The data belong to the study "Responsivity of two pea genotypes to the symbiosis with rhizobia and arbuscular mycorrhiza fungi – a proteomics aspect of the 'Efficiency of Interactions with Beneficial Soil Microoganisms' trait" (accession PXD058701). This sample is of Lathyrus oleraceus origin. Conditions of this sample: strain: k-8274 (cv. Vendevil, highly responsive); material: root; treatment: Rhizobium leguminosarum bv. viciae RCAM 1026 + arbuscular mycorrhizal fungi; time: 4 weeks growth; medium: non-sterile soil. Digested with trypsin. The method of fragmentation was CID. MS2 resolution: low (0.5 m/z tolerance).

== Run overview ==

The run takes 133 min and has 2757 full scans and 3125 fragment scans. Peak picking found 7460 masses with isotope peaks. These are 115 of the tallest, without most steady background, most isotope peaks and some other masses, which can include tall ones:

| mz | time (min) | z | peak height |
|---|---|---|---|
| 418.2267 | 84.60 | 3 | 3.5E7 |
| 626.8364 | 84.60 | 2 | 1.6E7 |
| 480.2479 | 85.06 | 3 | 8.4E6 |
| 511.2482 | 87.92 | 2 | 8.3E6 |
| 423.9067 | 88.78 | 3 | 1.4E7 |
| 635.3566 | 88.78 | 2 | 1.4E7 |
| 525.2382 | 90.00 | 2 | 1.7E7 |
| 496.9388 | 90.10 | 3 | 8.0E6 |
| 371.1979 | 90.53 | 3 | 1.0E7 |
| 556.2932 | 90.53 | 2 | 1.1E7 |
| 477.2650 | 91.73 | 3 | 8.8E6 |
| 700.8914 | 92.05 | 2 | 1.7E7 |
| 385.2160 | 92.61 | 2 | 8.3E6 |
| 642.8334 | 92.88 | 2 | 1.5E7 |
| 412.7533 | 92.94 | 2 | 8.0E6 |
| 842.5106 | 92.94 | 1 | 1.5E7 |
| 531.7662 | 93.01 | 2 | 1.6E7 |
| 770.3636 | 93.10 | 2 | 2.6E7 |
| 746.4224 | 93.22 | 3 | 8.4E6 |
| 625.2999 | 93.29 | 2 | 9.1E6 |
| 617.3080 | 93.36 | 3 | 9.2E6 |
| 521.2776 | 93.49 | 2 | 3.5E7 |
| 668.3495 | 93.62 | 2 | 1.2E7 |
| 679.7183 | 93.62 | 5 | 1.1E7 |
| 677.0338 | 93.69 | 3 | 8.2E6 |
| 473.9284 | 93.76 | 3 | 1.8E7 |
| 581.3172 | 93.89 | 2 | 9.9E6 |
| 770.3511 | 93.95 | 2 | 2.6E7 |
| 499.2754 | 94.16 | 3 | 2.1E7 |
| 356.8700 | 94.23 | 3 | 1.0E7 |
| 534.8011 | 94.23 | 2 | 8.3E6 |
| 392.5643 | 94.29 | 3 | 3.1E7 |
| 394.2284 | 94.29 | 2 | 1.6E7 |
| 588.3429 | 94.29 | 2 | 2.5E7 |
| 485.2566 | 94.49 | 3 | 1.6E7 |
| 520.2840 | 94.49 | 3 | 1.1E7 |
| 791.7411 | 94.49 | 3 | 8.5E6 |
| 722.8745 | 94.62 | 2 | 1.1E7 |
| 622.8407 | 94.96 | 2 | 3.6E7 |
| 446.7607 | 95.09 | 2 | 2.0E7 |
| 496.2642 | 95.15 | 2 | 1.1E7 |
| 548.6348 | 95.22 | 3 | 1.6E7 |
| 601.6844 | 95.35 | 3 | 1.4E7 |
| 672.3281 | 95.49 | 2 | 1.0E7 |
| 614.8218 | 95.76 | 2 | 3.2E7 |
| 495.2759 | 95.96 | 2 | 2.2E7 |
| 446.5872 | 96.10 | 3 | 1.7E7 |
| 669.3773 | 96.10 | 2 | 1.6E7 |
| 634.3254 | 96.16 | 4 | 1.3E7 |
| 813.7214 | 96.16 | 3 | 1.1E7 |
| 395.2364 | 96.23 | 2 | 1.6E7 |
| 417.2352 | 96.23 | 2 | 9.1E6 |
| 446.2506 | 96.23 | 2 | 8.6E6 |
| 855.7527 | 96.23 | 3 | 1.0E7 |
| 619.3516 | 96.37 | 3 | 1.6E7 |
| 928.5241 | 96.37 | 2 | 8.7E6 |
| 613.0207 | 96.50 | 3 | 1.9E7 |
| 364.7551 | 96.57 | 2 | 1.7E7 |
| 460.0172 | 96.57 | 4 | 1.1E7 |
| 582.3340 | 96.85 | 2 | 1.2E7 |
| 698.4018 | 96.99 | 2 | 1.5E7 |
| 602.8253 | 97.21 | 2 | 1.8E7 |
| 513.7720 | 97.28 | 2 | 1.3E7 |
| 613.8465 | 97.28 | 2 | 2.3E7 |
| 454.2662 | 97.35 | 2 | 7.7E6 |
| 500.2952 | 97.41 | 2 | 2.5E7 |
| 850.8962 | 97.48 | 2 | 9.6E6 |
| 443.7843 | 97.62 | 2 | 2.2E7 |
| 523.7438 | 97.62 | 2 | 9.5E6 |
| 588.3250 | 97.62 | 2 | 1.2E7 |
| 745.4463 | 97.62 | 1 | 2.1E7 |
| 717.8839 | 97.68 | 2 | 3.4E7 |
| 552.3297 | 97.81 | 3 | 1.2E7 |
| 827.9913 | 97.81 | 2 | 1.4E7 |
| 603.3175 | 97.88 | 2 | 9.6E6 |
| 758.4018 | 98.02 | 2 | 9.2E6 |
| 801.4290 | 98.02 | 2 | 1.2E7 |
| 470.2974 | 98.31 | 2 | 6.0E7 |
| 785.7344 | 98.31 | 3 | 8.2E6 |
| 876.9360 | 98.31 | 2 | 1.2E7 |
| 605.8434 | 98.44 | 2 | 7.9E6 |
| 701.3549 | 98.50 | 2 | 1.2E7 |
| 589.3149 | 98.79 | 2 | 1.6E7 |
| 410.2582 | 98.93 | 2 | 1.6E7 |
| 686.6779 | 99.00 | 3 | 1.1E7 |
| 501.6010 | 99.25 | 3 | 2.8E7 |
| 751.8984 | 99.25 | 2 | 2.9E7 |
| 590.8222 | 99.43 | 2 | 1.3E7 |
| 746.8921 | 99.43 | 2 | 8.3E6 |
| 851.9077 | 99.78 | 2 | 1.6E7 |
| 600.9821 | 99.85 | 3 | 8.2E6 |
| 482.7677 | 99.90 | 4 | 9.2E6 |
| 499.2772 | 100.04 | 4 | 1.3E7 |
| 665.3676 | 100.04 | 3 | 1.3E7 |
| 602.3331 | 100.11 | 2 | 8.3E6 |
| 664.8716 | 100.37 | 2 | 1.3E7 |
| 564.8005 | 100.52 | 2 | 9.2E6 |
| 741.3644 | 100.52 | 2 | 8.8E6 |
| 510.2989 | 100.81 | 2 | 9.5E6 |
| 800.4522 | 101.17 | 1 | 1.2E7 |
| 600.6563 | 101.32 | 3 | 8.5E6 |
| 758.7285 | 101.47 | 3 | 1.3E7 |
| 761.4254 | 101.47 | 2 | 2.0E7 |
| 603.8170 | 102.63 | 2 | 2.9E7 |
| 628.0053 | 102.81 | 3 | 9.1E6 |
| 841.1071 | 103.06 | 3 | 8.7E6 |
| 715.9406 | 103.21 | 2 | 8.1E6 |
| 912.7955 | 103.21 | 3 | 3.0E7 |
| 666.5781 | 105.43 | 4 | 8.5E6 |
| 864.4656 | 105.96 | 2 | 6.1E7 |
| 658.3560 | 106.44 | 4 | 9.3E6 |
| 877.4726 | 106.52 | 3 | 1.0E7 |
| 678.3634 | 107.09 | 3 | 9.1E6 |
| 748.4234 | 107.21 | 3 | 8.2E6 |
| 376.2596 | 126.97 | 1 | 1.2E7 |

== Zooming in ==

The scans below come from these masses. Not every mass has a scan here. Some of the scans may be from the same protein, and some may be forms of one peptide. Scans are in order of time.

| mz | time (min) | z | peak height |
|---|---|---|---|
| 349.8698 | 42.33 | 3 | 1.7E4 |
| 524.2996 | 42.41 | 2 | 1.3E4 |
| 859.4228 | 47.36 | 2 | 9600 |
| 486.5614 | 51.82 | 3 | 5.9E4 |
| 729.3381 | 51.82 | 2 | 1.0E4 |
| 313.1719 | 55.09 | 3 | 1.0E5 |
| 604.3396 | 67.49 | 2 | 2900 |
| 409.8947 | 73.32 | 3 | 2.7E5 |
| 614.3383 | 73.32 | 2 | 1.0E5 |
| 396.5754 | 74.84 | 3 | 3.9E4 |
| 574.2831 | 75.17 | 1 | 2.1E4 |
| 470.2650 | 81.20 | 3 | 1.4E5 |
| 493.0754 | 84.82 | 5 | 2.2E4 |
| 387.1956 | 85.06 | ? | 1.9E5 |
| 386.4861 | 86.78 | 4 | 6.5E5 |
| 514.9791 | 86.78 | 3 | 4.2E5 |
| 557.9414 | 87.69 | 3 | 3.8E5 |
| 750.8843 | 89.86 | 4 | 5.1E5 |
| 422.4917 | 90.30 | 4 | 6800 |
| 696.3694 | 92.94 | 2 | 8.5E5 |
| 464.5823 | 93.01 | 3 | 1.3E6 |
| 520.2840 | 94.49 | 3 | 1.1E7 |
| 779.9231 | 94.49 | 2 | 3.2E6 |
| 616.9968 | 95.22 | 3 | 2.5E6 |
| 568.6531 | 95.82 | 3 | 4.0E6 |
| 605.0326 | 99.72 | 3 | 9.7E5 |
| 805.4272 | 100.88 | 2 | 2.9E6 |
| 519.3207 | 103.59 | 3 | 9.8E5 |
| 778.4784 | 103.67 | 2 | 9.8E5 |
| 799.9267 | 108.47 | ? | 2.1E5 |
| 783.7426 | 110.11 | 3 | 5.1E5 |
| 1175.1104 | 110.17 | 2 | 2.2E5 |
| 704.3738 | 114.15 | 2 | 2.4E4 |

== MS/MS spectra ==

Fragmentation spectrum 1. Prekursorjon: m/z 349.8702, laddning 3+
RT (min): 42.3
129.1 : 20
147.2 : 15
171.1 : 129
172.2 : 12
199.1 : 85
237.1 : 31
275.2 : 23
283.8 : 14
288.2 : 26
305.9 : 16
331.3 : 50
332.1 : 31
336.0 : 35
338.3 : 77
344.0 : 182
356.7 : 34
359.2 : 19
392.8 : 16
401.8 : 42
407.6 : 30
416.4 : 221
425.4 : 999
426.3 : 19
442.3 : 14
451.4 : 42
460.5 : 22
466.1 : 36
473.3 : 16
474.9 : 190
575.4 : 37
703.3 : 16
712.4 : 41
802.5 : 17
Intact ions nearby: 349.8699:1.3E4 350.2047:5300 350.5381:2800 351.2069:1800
Top candidate: VVHHSEIVK
Confidence: very strong
From: NAD-dependent epimerase/dehydratase domain-containing protein (KIW84_010005, A0A9D5B967)
Fragment matches:
575.4 → y5
288.2 → y5(2+)
712.4 → y6 +H
356.7 → y6(2+)
425.4 → y7(2+) +H
474.9 → y8(2+) +V
199.1 → b2 +VV
473.3 → b4 +HH
237.1 → b4(2+)
802.5 → b7 +SEI
401.8 → b7(2+)
451.4 → b8(2+) +V
416.4 → y7-H2O(2+)
171.1 → a2
344.0 → prec-H2O(3+)

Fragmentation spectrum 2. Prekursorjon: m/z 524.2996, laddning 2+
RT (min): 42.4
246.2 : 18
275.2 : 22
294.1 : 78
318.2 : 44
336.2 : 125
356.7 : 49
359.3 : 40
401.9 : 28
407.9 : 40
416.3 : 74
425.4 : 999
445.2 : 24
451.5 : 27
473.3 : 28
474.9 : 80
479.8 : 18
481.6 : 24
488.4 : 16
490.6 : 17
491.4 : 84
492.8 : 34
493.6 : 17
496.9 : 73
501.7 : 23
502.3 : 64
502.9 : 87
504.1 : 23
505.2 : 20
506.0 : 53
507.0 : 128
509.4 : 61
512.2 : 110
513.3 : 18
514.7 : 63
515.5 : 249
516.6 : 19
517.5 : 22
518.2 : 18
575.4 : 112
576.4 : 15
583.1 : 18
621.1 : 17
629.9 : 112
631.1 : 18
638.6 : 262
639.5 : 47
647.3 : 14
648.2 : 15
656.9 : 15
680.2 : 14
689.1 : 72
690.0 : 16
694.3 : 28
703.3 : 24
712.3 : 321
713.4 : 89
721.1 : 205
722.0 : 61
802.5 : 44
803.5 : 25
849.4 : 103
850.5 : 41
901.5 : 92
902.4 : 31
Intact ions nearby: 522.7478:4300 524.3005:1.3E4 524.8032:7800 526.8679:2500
The same neutral mass as scan 1, at another charge and at about the same time. Shared peaks include scan 1's b4, b7, y5, y6, y6(2+) and y7(2+).
Top candidate: VVHHSEIVK
Confidence: very strong
From: NAD-dependent epimerase/dehydratase domain-containing protein (KIW84_010005, A0A9D5B967)
Fragment matches:
359.3 → y3 +IVK
575.4 → y5 +SE
712.3 → y6 +H
356.7 → y6(2+)
849.4 → y7 +H
425.4 → y7(2+)
336.2 → b3 +VVH
473.3 → b4 +H
802.5 → b7 +SEI
901.5 → b8 +V
694.3 → y6-H2O
318.2 → b3-H2O
445.2 → a4
515.5 → prec-H2O(2+)
576.4 → y5 isotope
713.4 → y6 isotope
803.5 → b7 isotope
850.5 → y7 isotope
902.4 → b8 isotope

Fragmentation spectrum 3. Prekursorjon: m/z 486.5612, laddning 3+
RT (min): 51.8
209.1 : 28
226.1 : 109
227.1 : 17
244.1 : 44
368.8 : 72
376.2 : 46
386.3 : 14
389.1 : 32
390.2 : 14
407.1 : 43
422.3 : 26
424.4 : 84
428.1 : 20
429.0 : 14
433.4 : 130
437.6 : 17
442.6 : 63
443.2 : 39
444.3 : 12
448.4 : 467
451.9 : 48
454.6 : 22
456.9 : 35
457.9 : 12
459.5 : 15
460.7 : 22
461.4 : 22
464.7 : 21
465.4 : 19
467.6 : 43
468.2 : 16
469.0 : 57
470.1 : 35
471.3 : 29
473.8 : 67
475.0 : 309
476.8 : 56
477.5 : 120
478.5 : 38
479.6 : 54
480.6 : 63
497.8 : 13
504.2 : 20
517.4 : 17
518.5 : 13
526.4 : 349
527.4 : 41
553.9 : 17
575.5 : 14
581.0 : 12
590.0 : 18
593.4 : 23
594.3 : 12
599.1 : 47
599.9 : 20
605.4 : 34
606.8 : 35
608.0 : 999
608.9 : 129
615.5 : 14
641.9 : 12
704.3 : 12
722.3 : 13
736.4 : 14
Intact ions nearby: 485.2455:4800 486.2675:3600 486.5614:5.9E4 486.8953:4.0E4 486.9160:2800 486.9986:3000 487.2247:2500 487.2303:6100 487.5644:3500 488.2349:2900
Top candidate: DKYGEEMTKNSR
Confidence: very strong
From: Adenosine kinase (KIW84_061963, A0A9D5A7P3)
Fragment matches:
376.2 → y3 +NSR
605.4 → y5 +TK
368.8 → y6(2+) +M
433.4 → y7(2+) +E
526.4 → y9(2+) +GE
608.0 → y10(2+) +Y
448.4 → y11(3+) +K
407.1 → b3 +DKY
593.4 → b5 +GE
477.5 → b8(2+) +EMT
424.4 → y7-H2O(2+)
226.1 → b2-H2O

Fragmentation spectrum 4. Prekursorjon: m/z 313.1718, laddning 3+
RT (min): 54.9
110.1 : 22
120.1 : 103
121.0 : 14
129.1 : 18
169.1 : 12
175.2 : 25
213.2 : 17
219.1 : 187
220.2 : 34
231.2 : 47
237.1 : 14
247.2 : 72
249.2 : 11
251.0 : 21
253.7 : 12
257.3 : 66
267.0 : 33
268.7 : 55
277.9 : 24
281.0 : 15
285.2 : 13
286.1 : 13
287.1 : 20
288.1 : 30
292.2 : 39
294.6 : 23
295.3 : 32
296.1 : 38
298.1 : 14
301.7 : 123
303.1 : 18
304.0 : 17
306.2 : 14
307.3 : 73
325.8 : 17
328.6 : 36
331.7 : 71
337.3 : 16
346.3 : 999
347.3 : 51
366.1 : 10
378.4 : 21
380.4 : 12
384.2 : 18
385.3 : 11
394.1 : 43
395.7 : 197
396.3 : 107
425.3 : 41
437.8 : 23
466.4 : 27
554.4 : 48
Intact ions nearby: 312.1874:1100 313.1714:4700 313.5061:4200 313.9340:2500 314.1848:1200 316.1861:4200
Top candidate: no reliable match

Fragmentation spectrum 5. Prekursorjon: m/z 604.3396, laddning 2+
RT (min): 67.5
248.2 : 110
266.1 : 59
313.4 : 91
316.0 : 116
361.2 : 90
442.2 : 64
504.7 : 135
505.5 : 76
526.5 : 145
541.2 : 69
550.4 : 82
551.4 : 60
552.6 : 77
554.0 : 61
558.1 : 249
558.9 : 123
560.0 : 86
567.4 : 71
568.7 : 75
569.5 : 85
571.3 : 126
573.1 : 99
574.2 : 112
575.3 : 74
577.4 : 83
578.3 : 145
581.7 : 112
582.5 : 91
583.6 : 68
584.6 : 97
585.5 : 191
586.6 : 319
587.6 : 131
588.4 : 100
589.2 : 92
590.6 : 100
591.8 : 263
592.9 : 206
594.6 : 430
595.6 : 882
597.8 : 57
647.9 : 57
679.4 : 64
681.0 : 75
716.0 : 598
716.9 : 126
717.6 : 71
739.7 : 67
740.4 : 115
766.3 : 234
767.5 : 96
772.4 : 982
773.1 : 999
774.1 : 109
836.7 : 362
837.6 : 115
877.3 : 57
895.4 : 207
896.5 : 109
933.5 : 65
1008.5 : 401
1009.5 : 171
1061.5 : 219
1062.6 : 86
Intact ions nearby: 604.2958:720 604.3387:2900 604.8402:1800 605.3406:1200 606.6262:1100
Top candidate: AKLESEFQKK
Confidence: very strong
From: V-type proton ATPase subunit G (KIW84_061941, A0A9D4W3V5)
Fragment matches:
550.4 → y4
679.4 → y5 +E
766.3 → y6 +S
895.4 → y7 +E
1008.5 → y8 +L
504.7 → y8(2+)
568.7 → y9(2+) +K
313.4 → b3 +AKL
442.2 → b4 +E
933.5 → b8
1061.5 → b9 +K
877.3 → y7-H2O
595.6 → prec-H2O(2+)
767.5 → y6 isotope
896.5 → y7 isotope
1009.5 → y8 isotope
1062.6 → b9 isotope

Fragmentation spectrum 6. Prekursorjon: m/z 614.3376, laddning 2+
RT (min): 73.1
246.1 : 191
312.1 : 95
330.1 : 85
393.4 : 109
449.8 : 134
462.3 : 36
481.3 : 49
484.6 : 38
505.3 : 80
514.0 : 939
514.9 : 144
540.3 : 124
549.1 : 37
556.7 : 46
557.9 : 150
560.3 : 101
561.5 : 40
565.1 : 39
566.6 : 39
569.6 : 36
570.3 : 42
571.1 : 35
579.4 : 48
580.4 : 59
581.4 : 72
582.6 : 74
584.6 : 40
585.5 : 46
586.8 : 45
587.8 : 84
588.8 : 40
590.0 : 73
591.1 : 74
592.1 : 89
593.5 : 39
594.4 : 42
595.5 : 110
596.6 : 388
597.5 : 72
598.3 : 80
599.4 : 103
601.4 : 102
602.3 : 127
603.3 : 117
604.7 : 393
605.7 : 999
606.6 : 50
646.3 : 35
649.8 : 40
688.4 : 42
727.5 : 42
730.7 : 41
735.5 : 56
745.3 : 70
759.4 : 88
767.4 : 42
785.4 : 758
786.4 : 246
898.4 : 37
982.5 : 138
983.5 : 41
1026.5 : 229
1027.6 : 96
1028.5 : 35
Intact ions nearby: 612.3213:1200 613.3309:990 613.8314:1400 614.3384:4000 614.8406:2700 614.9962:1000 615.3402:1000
Top candidate: ISELPKANEAR
Confidence: very strong
From: Adenosine kinase (KIW84_061963, A0A9D5A7P3)
Fragment matches:
246.1 → y2 +AR
560.3 → y5 +ANE
688.4 → y6 +K
785.4 → y7 +P
393.4 → y7(2+)
898.4 → y8 +L
449.8 → y8(2+)
1027.6 → y9 +E
514.0 → y9(2+)
557.9 → y10(2+) +S
330.1 → b3 +ISE
540.3 → b5 +LP
982.5 → b9
767.4 → y7-H2O
312.1 → b3-H2O
605.7 → prec-H2O(2+)
561.5 → y5 isotope
786.4 → y7 isotope
983.5 → b9 isotope
1028.5 → y9 isotope

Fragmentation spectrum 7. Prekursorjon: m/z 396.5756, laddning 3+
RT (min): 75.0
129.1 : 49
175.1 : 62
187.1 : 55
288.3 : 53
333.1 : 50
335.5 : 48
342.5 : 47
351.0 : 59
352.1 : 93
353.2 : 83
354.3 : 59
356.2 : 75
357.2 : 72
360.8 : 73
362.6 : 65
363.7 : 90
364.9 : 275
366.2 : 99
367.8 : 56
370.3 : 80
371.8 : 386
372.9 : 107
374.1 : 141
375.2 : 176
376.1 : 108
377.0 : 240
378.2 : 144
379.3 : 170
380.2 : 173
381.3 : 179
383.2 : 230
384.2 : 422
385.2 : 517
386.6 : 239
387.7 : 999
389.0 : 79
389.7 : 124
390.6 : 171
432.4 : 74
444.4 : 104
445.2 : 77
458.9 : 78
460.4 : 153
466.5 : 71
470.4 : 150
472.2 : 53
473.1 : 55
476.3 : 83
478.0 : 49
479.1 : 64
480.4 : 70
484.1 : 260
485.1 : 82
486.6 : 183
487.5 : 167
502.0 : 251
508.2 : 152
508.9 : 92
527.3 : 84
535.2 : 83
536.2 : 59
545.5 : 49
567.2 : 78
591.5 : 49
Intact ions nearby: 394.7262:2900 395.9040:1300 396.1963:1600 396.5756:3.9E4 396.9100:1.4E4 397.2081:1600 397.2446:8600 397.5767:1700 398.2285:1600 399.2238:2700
Top candidate: GKGKIEVTISR
Confidence: moderate
From: dihydropyrimidinase (KIW84_020585, A0A9D4Y6S0), if the peptide is right
Fragment matches:
175.1 → y1 +R
375.2 → y3 +IS
476.3 → y4 +T
288.3 → y5(2+) +V
502.0 → y9(2+)

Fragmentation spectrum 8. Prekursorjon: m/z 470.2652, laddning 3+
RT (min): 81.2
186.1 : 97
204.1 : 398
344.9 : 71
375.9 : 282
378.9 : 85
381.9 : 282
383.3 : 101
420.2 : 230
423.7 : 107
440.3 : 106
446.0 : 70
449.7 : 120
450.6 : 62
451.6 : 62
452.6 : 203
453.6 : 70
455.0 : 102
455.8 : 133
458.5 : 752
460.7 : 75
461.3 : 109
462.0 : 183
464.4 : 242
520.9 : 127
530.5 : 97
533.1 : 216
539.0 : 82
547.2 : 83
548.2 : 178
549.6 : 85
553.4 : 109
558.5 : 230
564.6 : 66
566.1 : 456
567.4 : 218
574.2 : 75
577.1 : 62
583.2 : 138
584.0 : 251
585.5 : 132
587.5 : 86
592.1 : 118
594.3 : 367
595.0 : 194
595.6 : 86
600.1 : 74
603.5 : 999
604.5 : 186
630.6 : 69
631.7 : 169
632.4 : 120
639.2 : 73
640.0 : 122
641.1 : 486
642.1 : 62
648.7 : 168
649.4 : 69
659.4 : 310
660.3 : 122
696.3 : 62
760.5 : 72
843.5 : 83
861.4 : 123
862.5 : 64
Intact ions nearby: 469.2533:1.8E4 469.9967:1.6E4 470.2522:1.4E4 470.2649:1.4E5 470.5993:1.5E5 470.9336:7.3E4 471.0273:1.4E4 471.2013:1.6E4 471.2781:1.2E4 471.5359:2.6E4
Top candidate: LLRFETTKSEGK
Confidence: very strong
From: Endoplasmin homolog (KIW84_060072, A0A9D4VYL1)
Fragment matches:
204.1 → y2 +GK
420.2 → y4 +SE
548.2 → y5 +K
649.4 → y6 +T
375.9 → y7(2+) +T
440.3 → y8(2+) +E
592.1 → y10(2+) +RF
648.7 → y11(2+) +L
383.3 → b3 +LLR
659.4 → b5 +FE
760.5 → b6 +T
861.4 → b7 +T
539.0 → b9(2+) +KS
603.5 → b10(2+) +E
186.1 → y2-H2O
594.3 → b10-H2O(2+)
464.4 → prec-H2O(3+)
660.3 → b5 isotope
862.5 → b7 isotope

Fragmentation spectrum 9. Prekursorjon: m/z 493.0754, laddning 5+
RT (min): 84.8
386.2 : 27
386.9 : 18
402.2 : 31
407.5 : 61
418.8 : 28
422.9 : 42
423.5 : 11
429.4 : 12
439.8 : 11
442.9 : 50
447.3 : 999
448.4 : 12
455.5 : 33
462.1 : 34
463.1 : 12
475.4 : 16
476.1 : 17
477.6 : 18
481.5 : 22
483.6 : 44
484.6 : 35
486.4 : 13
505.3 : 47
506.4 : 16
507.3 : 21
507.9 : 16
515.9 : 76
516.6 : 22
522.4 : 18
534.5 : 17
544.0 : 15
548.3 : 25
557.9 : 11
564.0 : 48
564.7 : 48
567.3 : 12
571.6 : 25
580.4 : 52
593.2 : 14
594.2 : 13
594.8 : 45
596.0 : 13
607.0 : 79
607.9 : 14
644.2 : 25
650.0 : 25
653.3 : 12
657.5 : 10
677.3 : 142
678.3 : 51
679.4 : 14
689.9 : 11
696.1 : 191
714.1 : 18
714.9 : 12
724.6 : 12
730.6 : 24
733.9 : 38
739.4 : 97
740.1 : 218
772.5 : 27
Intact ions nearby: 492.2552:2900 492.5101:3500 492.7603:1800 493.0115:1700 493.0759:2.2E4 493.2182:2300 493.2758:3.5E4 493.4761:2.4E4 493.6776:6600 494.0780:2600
Top candidate: unidentified

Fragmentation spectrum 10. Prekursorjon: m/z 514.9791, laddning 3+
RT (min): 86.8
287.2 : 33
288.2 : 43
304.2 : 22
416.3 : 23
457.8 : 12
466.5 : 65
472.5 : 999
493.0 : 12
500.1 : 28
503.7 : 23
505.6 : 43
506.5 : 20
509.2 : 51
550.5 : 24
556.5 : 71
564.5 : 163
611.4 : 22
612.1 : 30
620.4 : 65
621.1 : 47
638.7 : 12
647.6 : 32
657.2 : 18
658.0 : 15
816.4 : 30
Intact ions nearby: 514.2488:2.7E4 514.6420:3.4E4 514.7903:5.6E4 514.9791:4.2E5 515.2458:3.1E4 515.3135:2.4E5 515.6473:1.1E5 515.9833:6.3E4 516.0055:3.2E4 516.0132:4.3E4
Top candidate: FRPGTVALREIRK
Confidence: very strong
From: Histone H3.2 (P68427)
Fragment matches:
416.3 → y3 +IRK
620.4 → y11(2+)
304.2 → b2 +FR
564.5 → b10(2+)

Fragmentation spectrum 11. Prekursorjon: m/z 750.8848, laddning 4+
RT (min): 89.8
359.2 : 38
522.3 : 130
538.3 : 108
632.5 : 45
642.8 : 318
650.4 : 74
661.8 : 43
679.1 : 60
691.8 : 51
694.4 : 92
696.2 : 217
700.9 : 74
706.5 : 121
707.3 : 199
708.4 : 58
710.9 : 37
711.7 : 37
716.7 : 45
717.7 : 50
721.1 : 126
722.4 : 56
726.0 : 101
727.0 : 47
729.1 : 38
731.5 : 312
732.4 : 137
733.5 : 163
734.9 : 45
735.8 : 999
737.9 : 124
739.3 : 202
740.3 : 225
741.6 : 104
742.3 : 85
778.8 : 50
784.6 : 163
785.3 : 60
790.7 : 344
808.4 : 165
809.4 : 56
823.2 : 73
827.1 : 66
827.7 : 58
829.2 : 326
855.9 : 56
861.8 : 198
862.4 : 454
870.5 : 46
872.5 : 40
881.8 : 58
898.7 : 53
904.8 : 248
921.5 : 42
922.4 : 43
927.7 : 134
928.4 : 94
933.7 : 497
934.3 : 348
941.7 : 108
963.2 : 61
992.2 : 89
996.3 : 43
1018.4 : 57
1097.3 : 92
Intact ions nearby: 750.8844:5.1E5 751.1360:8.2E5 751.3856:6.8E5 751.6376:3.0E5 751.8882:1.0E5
Top candidate: unassigned

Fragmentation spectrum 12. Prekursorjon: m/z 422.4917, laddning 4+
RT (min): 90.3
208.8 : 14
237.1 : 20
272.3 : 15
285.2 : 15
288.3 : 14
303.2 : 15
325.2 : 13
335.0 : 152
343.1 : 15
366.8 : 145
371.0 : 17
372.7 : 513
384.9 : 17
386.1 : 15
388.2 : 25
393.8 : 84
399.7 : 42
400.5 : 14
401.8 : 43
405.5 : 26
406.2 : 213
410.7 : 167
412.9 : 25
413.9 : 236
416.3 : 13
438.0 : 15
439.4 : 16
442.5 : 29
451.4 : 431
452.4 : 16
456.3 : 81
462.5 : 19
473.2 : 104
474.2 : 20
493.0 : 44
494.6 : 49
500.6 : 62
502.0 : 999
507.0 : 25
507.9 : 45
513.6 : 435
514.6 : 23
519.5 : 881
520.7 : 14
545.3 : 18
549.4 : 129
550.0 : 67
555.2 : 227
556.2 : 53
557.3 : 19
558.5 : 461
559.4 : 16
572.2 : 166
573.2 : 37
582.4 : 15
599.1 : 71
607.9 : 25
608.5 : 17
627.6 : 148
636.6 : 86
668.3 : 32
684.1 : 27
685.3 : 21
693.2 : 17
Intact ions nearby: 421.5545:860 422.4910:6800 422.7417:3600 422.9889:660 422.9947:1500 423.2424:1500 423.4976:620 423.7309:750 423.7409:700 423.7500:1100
Top candidate: MGNIGVLTGNKGEIRK
Confidence: strong
From: Peroxidase (KIW84_014619, A0A9D5BNX6)
Fragment matches:
451.4 → y8(2+)
502.0 → y9(2+) +T
335.0 → y9(3+)
558.5 → y10(2+) +L
372.7 → y10(3+)
607.9 → y11(2+) +V
519.5 → y15(3+)
473.2 → b5
572.2 → b6 +V
393.8 → b8(2+) +LT
549.4 → y10-H2O(2+)
555.2 → b6-NH3
668.3 → b7-NH3
456.3 → b5-NH3 or y13-H2O(3+)
627.6 → b13-H2O(2+) or y12-H2O(2+)
636.6 → y12(2+) or b13(2+)
474.2 → b5 isotope
556.2 → b6-NH3 isotope
573.2 → b6 isotope

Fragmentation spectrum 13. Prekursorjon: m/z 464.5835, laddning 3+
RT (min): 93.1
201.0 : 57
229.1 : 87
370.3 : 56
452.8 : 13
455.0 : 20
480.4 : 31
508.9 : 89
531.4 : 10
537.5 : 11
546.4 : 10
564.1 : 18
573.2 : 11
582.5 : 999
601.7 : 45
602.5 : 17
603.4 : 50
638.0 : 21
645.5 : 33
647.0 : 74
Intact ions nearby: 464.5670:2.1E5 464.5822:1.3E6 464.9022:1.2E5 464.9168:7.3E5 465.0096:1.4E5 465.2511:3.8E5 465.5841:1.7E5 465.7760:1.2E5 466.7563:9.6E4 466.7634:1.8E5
Top candidate: VEFGPSQPFKGAK
Confidence: strong
From: Adenosylhomocysteinase (KIW84_052966, A0A9D4WQ43)
Fragment matches:
480.4 → y9(2+)
508.9 → y10(2+) +G
582.5 → y11(2+) +F
647.0 → y12(2+) +E
229.1 → b2 +VE
638.0 → y12-H2O(2+)

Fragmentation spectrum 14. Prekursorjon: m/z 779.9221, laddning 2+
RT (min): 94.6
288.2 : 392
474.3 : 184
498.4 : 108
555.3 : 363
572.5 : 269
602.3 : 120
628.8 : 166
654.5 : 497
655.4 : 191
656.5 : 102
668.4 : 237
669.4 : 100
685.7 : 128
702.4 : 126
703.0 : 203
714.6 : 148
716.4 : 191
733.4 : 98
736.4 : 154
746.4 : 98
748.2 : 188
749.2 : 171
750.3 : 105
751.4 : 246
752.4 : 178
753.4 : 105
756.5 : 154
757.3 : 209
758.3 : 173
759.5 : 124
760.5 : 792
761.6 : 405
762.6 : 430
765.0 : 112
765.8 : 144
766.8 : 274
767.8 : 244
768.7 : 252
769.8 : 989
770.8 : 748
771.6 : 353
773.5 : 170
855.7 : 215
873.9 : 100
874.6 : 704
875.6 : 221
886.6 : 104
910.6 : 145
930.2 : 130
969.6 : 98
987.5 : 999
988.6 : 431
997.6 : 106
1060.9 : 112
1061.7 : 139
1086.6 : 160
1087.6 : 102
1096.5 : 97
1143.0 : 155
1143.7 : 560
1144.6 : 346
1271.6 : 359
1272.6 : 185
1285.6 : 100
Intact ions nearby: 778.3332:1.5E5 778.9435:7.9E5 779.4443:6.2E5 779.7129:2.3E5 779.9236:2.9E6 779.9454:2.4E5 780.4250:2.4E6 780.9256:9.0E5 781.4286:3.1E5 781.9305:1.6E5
Top candidate: MGNIGVLTGNKGEIR
Confidence: very strong
From: Peroxidase (KIW84_014619, A0A9D5BNX6)
Fragment matches:
288.2 → y2 +IR
474.3 → y4 +GE
602.3 → y5 +K
716.4 → y6 +N
773.5 → y7 +G
874.6 → y8 +T
987.5 → y9 +L
1086.6 → y10 +V
1143.7 → y11 +G
714.6 → y14(2+) +GNI
1271.6 → b13
756.5 → y7-NH3
969.6 → y9-H2O
555.3 → b6-NH3
668.4 → b7-NH3
572.5 → y11(2+) or b6
669.4 → b7-NH3 isotope
875.6 → y8 isotope
988.6 → y9 isotope
1087.6 → y10 isotope
1144.6 → y11 isotope
1272.6 → b13 isotope

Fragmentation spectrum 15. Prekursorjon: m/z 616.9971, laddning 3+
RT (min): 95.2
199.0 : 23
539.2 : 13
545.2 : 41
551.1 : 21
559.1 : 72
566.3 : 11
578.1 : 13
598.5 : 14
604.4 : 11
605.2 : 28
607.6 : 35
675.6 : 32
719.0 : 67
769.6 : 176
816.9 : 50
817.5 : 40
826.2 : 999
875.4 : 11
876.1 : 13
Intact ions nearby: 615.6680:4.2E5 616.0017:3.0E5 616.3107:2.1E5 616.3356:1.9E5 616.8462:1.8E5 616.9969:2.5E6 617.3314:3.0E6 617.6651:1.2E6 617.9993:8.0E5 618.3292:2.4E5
Top candidate: VVLTSSMAAVAYNRNPR
Confidence: strong
From: NAD-dependent epimerase/dehydratase domain-containing protein (KIW84_010005, A0A9D5B967)
Fragment matches:
675.6 → y12(2+)
719.0 → y13(2+) +S
769.6 → y14(2+) +T
826.2 → y15(2+) +L
551.1 → y15(3+)
199.0 → b2 +VV
816.9 → y15-H2O(2+)

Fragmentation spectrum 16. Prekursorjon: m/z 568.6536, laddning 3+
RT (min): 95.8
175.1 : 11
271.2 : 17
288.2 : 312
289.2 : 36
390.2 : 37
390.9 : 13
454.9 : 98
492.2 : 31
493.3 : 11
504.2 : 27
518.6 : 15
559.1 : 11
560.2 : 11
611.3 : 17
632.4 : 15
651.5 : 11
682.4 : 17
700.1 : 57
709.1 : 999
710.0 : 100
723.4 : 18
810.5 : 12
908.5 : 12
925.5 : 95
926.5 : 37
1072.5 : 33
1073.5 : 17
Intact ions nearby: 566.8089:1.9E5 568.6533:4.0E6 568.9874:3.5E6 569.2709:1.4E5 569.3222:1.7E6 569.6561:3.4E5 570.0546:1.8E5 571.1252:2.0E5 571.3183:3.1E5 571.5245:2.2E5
Top candidate: LVREIAQDFKTDLR
Confidence: very strong
From: Histone H3.2 (P68427)
Fragment matches:
175.1 → y1 +R
288.2 → y2 +L
504.2 → y4 +TD
632.4 → y5 +K
390.2 → y6(2+) +F
682.4 → b6
810.5 → b7 +Q
925.5 → b8 +D
1072.5 → b9 +F
709.1 → b12(2+) +KTD
454.9 → b8-NH3(2+)
700.1 → b12-H2O(2+)
926.5 → b8 isotope
1073.5 → b9 isotope

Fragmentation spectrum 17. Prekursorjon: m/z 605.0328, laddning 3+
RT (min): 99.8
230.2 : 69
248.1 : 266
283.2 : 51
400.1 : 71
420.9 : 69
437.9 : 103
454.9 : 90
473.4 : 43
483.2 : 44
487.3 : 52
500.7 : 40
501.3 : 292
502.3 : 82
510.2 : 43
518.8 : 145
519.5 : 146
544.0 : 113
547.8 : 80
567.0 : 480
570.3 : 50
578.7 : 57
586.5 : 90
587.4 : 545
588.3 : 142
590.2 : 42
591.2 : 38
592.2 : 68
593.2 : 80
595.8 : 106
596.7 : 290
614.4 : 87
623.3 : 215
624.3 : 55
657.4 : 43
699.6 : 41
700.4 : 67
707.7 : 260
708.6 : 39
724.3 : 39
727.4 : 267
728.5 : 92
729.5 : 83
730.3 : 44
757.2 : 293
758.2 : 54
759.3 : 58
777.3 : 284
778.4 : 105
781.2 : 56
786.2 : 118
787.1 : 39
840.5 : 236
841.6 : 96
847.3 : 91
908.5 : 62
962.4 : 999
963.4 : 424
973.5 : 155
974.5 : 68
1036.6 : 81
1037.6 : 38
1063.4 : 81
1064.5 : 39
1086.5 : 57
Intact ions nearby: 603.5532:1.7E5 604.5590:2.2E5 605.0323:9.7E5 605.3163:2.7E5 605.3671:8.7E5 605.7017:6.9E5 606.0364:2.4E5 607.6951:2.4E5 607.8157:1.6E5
Top candidate: DGKVTLYPVILLPKEK
Confidence: very strong
From: Adenosine kinase (KIW84_061963, A0A9D5A7P3)
Fragment matches:
501.3 → y4
614.4 → y5 +L
727.4 → y6 +L
840.5 → y7 +I
1036.6 → y9 +PV
518.8 → y9(2+)
707.7 → y12(2+) +TLY
757.2 → y13(2+) +V
547.8 → y14(3+) +K
567.0 → y15(3+) +G
400.1 → b4
777.3 → b7 +TLY
437.9 → b8(2+) +P
973.5 → b9 +V
487.3 → b9(2+)
1086.5 → b10 +I
544.0 → b10(2+)
283.2 → b3-H2O
759.3 → b7-H2O
502.3 → y4 isotope
728.5 → y6 isotope
778.4 → b7 isotope
841.6 → y7 isotope
974.5 → b9 isotope
1037.6 → y9 isotope

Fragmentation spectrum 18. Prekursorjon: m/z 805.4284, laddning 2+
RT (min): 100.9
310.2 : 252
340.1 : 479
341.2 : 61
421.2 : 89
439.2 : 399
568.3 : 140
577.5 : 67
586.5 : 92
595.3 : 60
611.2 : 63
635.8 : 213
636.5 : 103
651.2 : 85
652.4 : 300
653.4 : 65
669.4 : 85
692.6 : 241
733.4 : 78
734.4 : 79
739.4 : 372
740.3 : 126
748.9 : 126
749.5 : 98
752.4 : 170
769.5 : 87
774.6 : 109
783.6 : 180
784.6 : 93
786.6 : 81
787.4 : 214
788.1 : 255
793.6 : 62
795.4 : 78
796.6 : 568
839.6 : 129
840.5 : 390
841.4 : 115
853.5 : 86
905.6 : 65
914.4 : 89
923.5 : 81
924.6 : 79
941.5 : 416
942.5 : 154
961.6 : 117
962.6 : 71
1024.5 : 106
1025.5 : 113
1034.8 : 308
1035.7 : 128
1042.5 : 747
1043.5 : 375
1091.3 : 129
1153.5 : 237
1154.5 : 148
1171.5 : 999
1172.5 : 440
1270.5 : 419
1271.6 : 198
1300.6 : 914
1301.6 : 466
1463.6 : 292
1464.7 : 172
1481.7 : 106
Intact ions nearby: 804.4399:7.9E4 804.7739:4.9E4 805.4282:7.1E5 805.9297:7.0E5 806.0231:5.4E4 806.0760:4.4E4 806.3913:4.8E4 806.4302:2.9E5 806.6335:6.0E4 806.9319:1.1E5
Top candidate: [Acetyl]-ALLVETTTSGREYK
Confidence: very strong
From: Adenosylhomocysteinase (KIW84_052966, A0A9D4WQ43)
Fragment matches:
310.2 → y2 +YK
595.3 → y4 +RE
652.4 → y5 +G
739.4 → y6 +S
840.5 → y7 +T
941.5 → y8 +T
1042.5 → y9 +T
1171.5 → y10 +E
1270.5 → y11 +V
635.8 → y11(2+)
692.6 → y12(2+) +L
748.9 → y13(2+) +L
340.1 → b3 +[Acetyl]-ALL
568.3 → b5 +VE
669.4 → b6 +T
1300.6 → b12
1463.6 → b13 +Y
1024.5 → y9-H2O
1025.5 → y9-NH3
752.4 → b7-H2O
853.5 → b8-H2O
421.2 → b4-H2O or y3-H2O
439.2 → y3 or b4
586.5 → y10(2+) or b11(2+)
1153.5 → y10-H2O or b11-H2O
796.6 → prec-H2O(2+)
653.4 → y5 isotope
740.3 → y6 isotope
841.4 → y7 isotope
942.5 → y8 isotope
1043.5 → y9 isotope
1172.5 → y10 isotope
1271.6 → y11 isotope
1301.6 → b12 isotope
1464.7 → b13 isotope

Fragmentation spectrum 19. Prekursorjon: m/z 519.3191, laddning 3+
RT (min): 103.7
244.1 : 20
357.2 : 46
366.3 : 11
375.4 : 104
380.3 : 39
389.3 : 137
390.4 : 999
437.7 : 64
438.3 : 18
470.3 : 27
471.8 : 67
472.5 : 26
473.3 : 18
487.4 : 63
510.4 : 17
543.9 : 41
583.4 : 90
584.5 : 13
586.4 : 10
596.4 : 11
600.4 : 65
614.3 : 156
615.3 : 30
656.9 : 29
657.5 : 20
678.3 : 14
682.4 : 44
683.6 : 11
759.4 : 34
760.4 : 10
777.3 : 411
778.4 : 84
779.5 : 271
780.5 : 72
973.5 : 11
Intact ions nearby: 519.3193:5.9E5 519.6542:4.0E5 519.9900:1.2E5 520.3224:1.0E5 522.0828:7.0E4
Compared with scan 17, this peptide measures about 257.14 Da lighter. Recurring here: scan 17's b7, b8(2+), b9, b9(2+) and b10(2+). Moved by the same mass: that scan's y4 to 244.1 (y2 here), y5 to 357.2 (y3 here), y6 to 470.3 (y4 here), y7 to 583.4 (y5 here), y9 to 779.5 (y7 here).
Top candidate: DGKVTLYPVILLPK
Confidence: very strong
From: Adenosine kinase (KIW84_061963, A0A9D5A7P3)
Fragment matches:
244.1 → y2 +PK
357.2 → y3 +L
470.3 → y4 +L
583.4 → y5 +I
682.4 → y6 +V
779.5 → y7 +P
390.4 → y7(2+)
471.8 → y8(2+) +Y
614.3 → b6
777.3 → b7 +Y
389.3 → b7(2+)
437.7 → b8(2+) +P
973.5 → b9 +V
487.4 → b9(2+)
543.9 → b10(2+) +I
600.4 → b11(2+) +L
656.9 → b12(2+) +L
759.4 → b7-H2O
380.3 → b7-H2O(2+)
584.5 → y5 isotope
615.3 → b6 isotope
683.6 → y6 isotope
760.4 → b7-H2O isotope
778.4 → b7 isotope
780.5 → y7 isotope

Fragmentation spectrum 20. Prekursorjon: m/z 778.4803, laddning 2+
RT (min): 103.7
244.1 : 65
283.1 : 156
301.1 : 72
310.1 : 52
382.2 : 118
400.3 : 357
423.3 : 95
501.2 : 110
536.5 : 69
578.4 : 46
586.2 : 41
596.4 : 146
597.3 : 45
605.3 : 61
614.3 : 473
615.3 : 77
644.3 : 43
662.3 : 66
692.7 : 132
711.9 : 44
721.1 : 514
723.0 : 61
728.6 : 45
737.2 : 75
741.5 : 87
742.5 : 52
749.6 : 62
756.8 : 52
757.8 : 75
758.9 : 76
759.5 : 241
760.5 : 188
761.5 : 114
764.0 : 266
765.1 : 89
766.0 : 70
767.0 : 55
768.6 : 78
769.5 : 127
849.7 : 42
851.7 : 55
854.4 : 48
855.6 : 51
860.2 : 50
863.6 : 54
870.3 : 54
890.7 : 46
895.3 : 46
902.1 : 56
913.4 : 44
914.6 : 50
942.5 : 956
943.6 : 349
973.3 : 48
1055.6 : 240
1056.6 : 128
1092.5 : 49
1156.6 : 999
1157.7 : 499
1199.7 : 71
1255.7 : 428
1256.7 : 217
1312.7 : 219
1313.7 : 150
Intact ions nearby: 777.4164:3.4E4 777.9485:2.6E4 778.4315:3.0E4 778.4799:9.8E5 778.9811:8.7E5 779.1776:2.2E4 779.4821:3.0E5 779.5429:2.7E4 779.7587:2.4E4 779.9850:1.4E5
Same neutral mass as scan 19, in a different charge state and at about the same time. Shared peaks include that scan's b6, b9 and y2.
Top candidate: DGKVTLYPVILLPK
Confidence: very strong
From: Adenosine kinase (KIW84_061963, A0A9D5A7P3)
Fragment matches:
244.1 → y2 +PK
942.5 → y8
1055.6 → y9 +L
1156.6 → y10 +T
1255.7 → y11 +V
692.7 → y12(2+) +K
721.1 → y13(2+) +G
301.1 → b3 +DGK
400.3 → b4 +V
501.2 → b5 +T
614.3 → b6 +L
973.3 → b9 +YPV
1199.7 → b11 +IL
1312.7 → b12 +L
283.1 → b3-H2O
382.2 → b4-H2O
596.4 → b6-H2O
759.5 → b7-H2O
586.2 → a6
769.5 → prec-H2O(2+)
615.3 → b6 isotope
943.6 → y8 isotope
1056.6 → y9 isotope
1157.7 → y10 isotope
1256.7 → y11 isotope
1313.7 → b12 isotope

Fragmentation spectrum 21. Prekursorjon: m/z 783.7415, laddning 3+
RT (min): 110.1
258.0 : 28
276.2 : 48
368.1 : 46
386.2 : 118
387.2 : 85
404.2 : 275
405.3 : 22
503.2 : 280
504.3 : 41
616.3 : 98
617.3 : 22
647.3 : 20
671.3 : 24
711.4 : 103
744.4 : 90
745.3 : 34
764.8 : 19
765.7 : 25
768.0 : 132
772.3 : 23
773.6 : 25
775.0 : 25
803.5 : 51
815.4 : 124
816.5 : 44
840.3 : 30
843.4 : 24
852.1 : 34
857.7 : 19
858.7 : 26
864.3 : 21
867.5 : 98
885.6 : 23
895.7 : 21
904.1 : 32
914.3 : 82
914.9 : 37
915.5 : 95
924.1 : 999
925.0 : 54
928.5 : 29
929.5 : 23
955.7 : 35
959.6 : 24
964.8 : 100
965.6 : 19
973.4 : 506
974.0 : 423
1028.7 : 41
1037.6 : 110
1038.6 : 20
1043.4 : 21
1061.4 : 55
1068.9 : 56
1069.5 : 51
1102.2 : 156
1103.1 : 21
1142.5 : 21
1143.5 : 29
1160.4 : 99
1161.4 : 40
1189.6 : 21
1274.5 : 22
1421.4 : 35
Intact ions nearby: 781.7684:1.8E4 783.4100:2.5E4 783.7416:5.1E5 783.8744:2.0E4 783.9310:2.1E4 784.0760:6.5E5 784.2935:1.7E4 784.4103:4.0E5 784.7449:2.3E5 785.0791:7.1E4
Top candidate: LVDTNGAGDAFVGGFLAQLVQEK
Confidence: very strong
From: Adenosine kinase (KIW84_061963, A0A9D5A7P3)
Fragment matches:
276.2 → y2 +EK
404.2 → y3 +Q
503.2 → y4 +V
616.3 → y5 +L
744.4 → y6 +Q
815.4 → y7 +A
928.5 → y8 +L
1189.6 → y11 +GGF
904.1 → y18(2+)
671.3 → b7
843.4 → b9 +GD
914.3 → b10 +A
1061.4 → b11 +F
1160.4 → b12 +V
1274.5 → b14 +GG
711.4 → b15(2+) +F
768.0 → b16(2+) +L
803.5 → b17(2+) +A
867.5 → b18(2+) +Q
924.1 → b19(2+) +L
973.4 → b20(2+) +V
1037.6 → b21(2+) +Q
1102.2 → b22(2+) +E
258.0 → y2-H2O
386.2 → y3-H2O
1043.4 → b11-H2O
1142.5 → b12-H2O
914.9 → b19-H2O(2+)
1028.7 → b21-H2O(2+)
405.3 → y3 isotope
504.3 → y4 isotope
617.3 → y5 isotope
745.3 → y6 isotope
816.5 → y7 isotope
1161.4 → b12 isotope

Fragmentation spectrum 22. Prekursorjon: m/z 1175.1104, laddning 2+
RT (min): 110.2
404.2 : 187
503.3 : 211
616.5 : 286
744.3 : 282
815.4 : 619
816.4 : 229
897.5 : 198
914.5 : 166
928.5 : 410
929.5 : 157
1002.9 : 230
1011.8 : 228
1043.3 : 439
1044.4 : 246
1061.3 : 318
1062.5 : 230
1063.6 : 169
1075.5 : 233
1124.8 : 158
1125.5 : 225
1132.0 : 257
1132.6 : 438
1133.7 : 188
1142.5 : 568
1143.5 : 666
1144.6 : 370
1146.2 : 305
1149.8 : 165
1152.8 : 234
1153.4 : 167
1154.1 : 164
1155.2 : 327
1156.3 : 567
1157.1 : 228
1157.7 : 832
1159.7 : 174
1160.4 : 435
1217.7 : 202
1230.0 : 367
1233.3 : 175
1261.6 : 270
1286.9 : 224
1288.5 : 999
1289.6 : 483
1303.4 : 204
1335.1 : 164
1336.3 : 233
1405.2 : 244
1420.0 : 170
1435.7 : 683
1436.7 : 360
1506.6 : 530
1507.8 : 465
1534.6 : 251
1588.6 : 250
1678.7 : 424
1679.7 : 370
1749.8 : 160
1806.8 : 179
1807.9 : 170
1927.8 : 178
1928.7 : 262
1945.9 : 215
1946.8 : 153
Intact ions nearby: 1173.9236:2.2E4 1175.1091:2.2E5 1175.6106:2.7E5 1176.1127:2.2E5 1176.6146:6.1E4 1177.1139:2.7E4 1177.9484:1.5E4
Same neutral mass as scan 21, in a different charge state and at about the same time. The peaks in common include that scan's b11, b12, y3, y4, y5, y6, y7 and y8.
Top candidate: LVDTNGAGDAFVGGFLAQLVQEK
Confidence: very strong
From: Adenosine kinase (KIW84_061963, A0A9D5A7P3)
Fragment matches:
404.2 → y3 +QEK
503.3 → y4 +V
616.5 → y5 +L
744.3 → y6 +Q
815.4 → y7 +A
928.5 → y8 +L
1075.5 → y9 +F
1132.6 → y10 +G
1288.5 → y12 +VG
1435.7 → y13 +F
1506.6 → y14 +A
1678.7 → y16 +GD
1749.8 → y17 +A
1806.8 → y18 +G
1011.8 → y20(2+) +TN
914.5 → b10
1061.3 → b11 +F
1160.4 → b12 +V
1217.7 → b13 +G
1534.6 → b16 +GFL
1945.9 → b20
897.5 → b10-NH3
1043.3 → b11-H2O
1142.5 → b12-H2O
1143.5 → b12-NH3
1588.6 → b17-NH3
1927.8 → b20-H2O
816.4 → y7 isotope
929.5 → y8 isotope
1133.7 → y10 isotope
1144.6 → b12-NH3 isotope
1289.6 → y12 isotope
1436.7 → y13 isotope
1507.8 → y14 isotope
1679.7 → y16 isotope
1807.9 → y18 isotope
1946.8 → b20 isotope

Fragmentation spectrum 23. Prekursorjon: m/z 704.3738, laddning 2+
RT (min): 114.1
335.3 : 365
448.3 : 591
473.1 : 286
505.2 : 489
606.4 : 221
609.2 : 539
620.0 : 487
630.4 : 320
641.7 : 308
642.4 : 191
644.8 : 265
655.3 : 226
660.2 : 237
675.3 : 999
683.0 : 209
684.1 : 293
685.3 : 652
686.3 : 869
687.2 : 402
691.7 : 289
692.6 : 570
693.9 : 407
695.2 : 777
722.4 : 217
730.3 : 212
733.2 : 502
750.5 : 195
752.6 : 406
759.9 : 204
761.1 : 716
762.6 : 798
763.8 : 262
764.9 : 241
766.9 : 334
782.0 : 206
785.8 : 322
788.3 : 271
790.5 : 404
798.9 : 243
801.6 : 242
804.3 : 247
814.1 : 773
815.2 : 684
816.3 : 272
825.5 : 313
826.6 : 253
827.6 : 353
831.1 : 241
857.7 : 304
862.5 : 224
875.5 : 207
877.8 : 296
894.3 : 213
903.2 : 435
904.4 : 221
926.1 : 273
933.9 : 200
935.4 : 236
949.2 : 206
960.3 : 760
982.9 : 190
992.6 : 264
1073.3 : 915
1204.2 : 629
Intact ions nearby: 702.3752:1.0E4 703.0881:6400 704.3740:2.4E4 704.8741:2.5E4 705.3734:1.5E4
Top candidate: [Acetyl]-MEIGFLGLGIMGK
Confidence: very strong
From: Oxidoreductase glyr1 (KIW84_045388, A0A9D5AX55)
Fragment matches:
335.3 → y3 +MGK
448.3 → y4 +I
505.2 → y5 +G
675.3 → y7 +GL
788.3 → y8 +L
935.4 → y9 +F
992.6 → y10 +G
473.1 → b4
620.0 → b5 +F
733.2 → b6 +L
903.2 → b8 +GL
960.3 → b9 +G
1073.3 → b10 +I
695.2 → prec-H2O(2+)
904.4 → b8 isotope

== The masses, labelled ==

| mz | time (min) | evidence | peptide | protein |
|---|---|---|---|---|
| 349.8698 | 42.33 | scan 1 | VVHHSEIVK | NAD-dependent epimerase/dehydratase domain-containing protein (A0A9D5B967) |
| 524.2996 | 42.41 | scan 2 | VVHHSEIVK | NAD-dependent epimerase/dehydratase domain-containing protein (A0A9D5B967) |
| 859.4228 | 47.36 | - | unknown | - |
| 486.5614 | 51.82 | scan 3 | DKYGEEMTKNSR | Adenosine kinase (A0A9D5A7P3) |
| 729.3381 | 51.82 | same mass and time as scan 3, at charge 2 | DKYGEEMTKNSR | Adenosine kinase (A0A9D5A7P3) |
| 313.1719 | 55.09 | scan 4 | unknown | - |
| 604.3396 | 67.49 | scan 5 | AKLESEFQKK | V-type proton ATPase subunit G (A0A9D4W3V5) |
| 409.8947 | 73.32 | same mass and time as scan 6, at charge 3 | ISELPKANEAR | Adenosine kinase (A0A9D5A7P3) |
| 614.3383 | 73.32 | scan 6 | ISELPKANEAR | Adenosine kinase (A0A9D5A7P3) |
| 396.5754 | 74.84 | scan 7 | GKGKIEVTISR (uncertain) | dihydropyrimidinase (A0A9D4Y6S0), if the peptide is right |
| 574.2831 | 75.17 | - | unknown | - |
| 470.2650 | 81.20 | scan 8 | LLRFETTKSEGK | Endoplasmin homolog (A0A9D4VYL1) |
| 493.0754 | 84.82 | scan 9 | unknown | - |
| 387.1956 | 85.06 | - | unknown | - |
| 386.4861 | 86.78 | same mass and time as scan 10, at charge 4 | FRPGTVALREIRK | Histone H3.2 (P68427) |
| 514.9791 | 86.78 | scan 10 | FRPGTVALREIRK | Histone H3.2 (P68427) |
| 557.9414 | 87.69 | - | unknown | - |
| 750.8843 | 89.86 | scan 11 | unknown | - |
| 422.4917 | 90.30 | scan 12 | MGNIGVLTGNKGEIRK | Peroxidase (A0A9D5BNX6) |
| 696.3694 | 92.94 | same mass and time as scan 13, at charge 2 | VEFGPSQPFKGAK | Adenosylhomocysteinase (A0A9D4WQ43) |
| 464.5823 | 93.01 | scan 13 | VEFGPSQPFKGAK | Adenosylhomocysteinase (A0A9D4WQ43) |
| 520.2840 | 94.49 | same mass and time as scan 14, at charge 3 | MGNIGVLTGNKGEIR | Peroxidase (A0A9D5BNX6) |
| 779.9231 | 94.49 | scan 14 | MGNIGVLTGNKGEIR | Peroxidase (A0A9D5BNX6) |
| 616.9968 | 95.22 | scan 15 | VVLTSSMAAVAYNRNPR | NAD-dependent epimerase/dehydratase domain-containing protein (A0A9D5B967) |
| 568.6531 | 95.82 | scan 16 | LVREIAQDFKTDLR | Histone H3.2 (P68427) |
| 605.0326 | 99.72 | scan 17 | DGKVTLYPVILLPKEK | Adenosine kinase (A0A9D5A7P3) |
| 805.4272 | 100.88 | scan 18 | [Acetyl]-ALLVETTTSGREYK | Adenosylhomocysteinase (A0A9D4WQ43) |
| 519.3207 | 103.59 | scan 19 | DGKVTLYPVILLPK | Adenosine kinase (A0A9D5A7P3) |
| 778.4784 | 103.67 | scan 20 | DGKVTLYPVILLPK | Adenosine kinase (A0A9D5A7P3) |
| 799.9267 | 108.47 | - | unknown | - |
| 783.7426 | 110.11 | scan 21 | LVDTNGAGDAFVGGFLAQLVQEK | Adenosine kinase (A0A9D5A7P3) |
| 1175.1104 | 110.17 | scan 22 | LVDTNGAGDAFVGGFLAQLVQEK | Adenosine kinase (A0A9D5A7P3) |
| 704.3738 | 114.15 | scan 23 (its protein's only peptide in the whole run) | [Acetyl]-MEIGFLGLGIMGK | Oxidoreductase glyr1 (A0A9D5AX55) (rests on one peptide) |

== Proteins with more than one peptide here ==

- Scans 1, 2 and 15: 2 peptides of NAD-dependent epimerase/dehydratase domain-containing protein (KIW84_010005, A0A9D5B967). These scans cover residues 124-140 and 256-264 of its 325 residues.
- Scans 3, 6, 17, 19, 20, 21 and 22: 5 peptides of Adenosine kinase (KIW84_061963, A0A9D5A7P3). These scans cover residues 90-101, 244-254 and 272-310 of its 341 residues.
- Scans 10 and 16: 2 peptides of Histone H3.2 (P68427). These scans cover residues 42-54 and 71-84 of its 136 residues.
- Scans 12 and 14: 2 peptides of Peroxidase (KIW84_014619, A0A9D5BNX6). These scans cover residues 318-333 of its 359 residues.
- Scans 13 and 18: 2 peptides of Adenosylhomocysteinase (KIW84_052966, A0A9D4WQ43). These scans cover residues 2-15 and 44-56 of its 485 residues.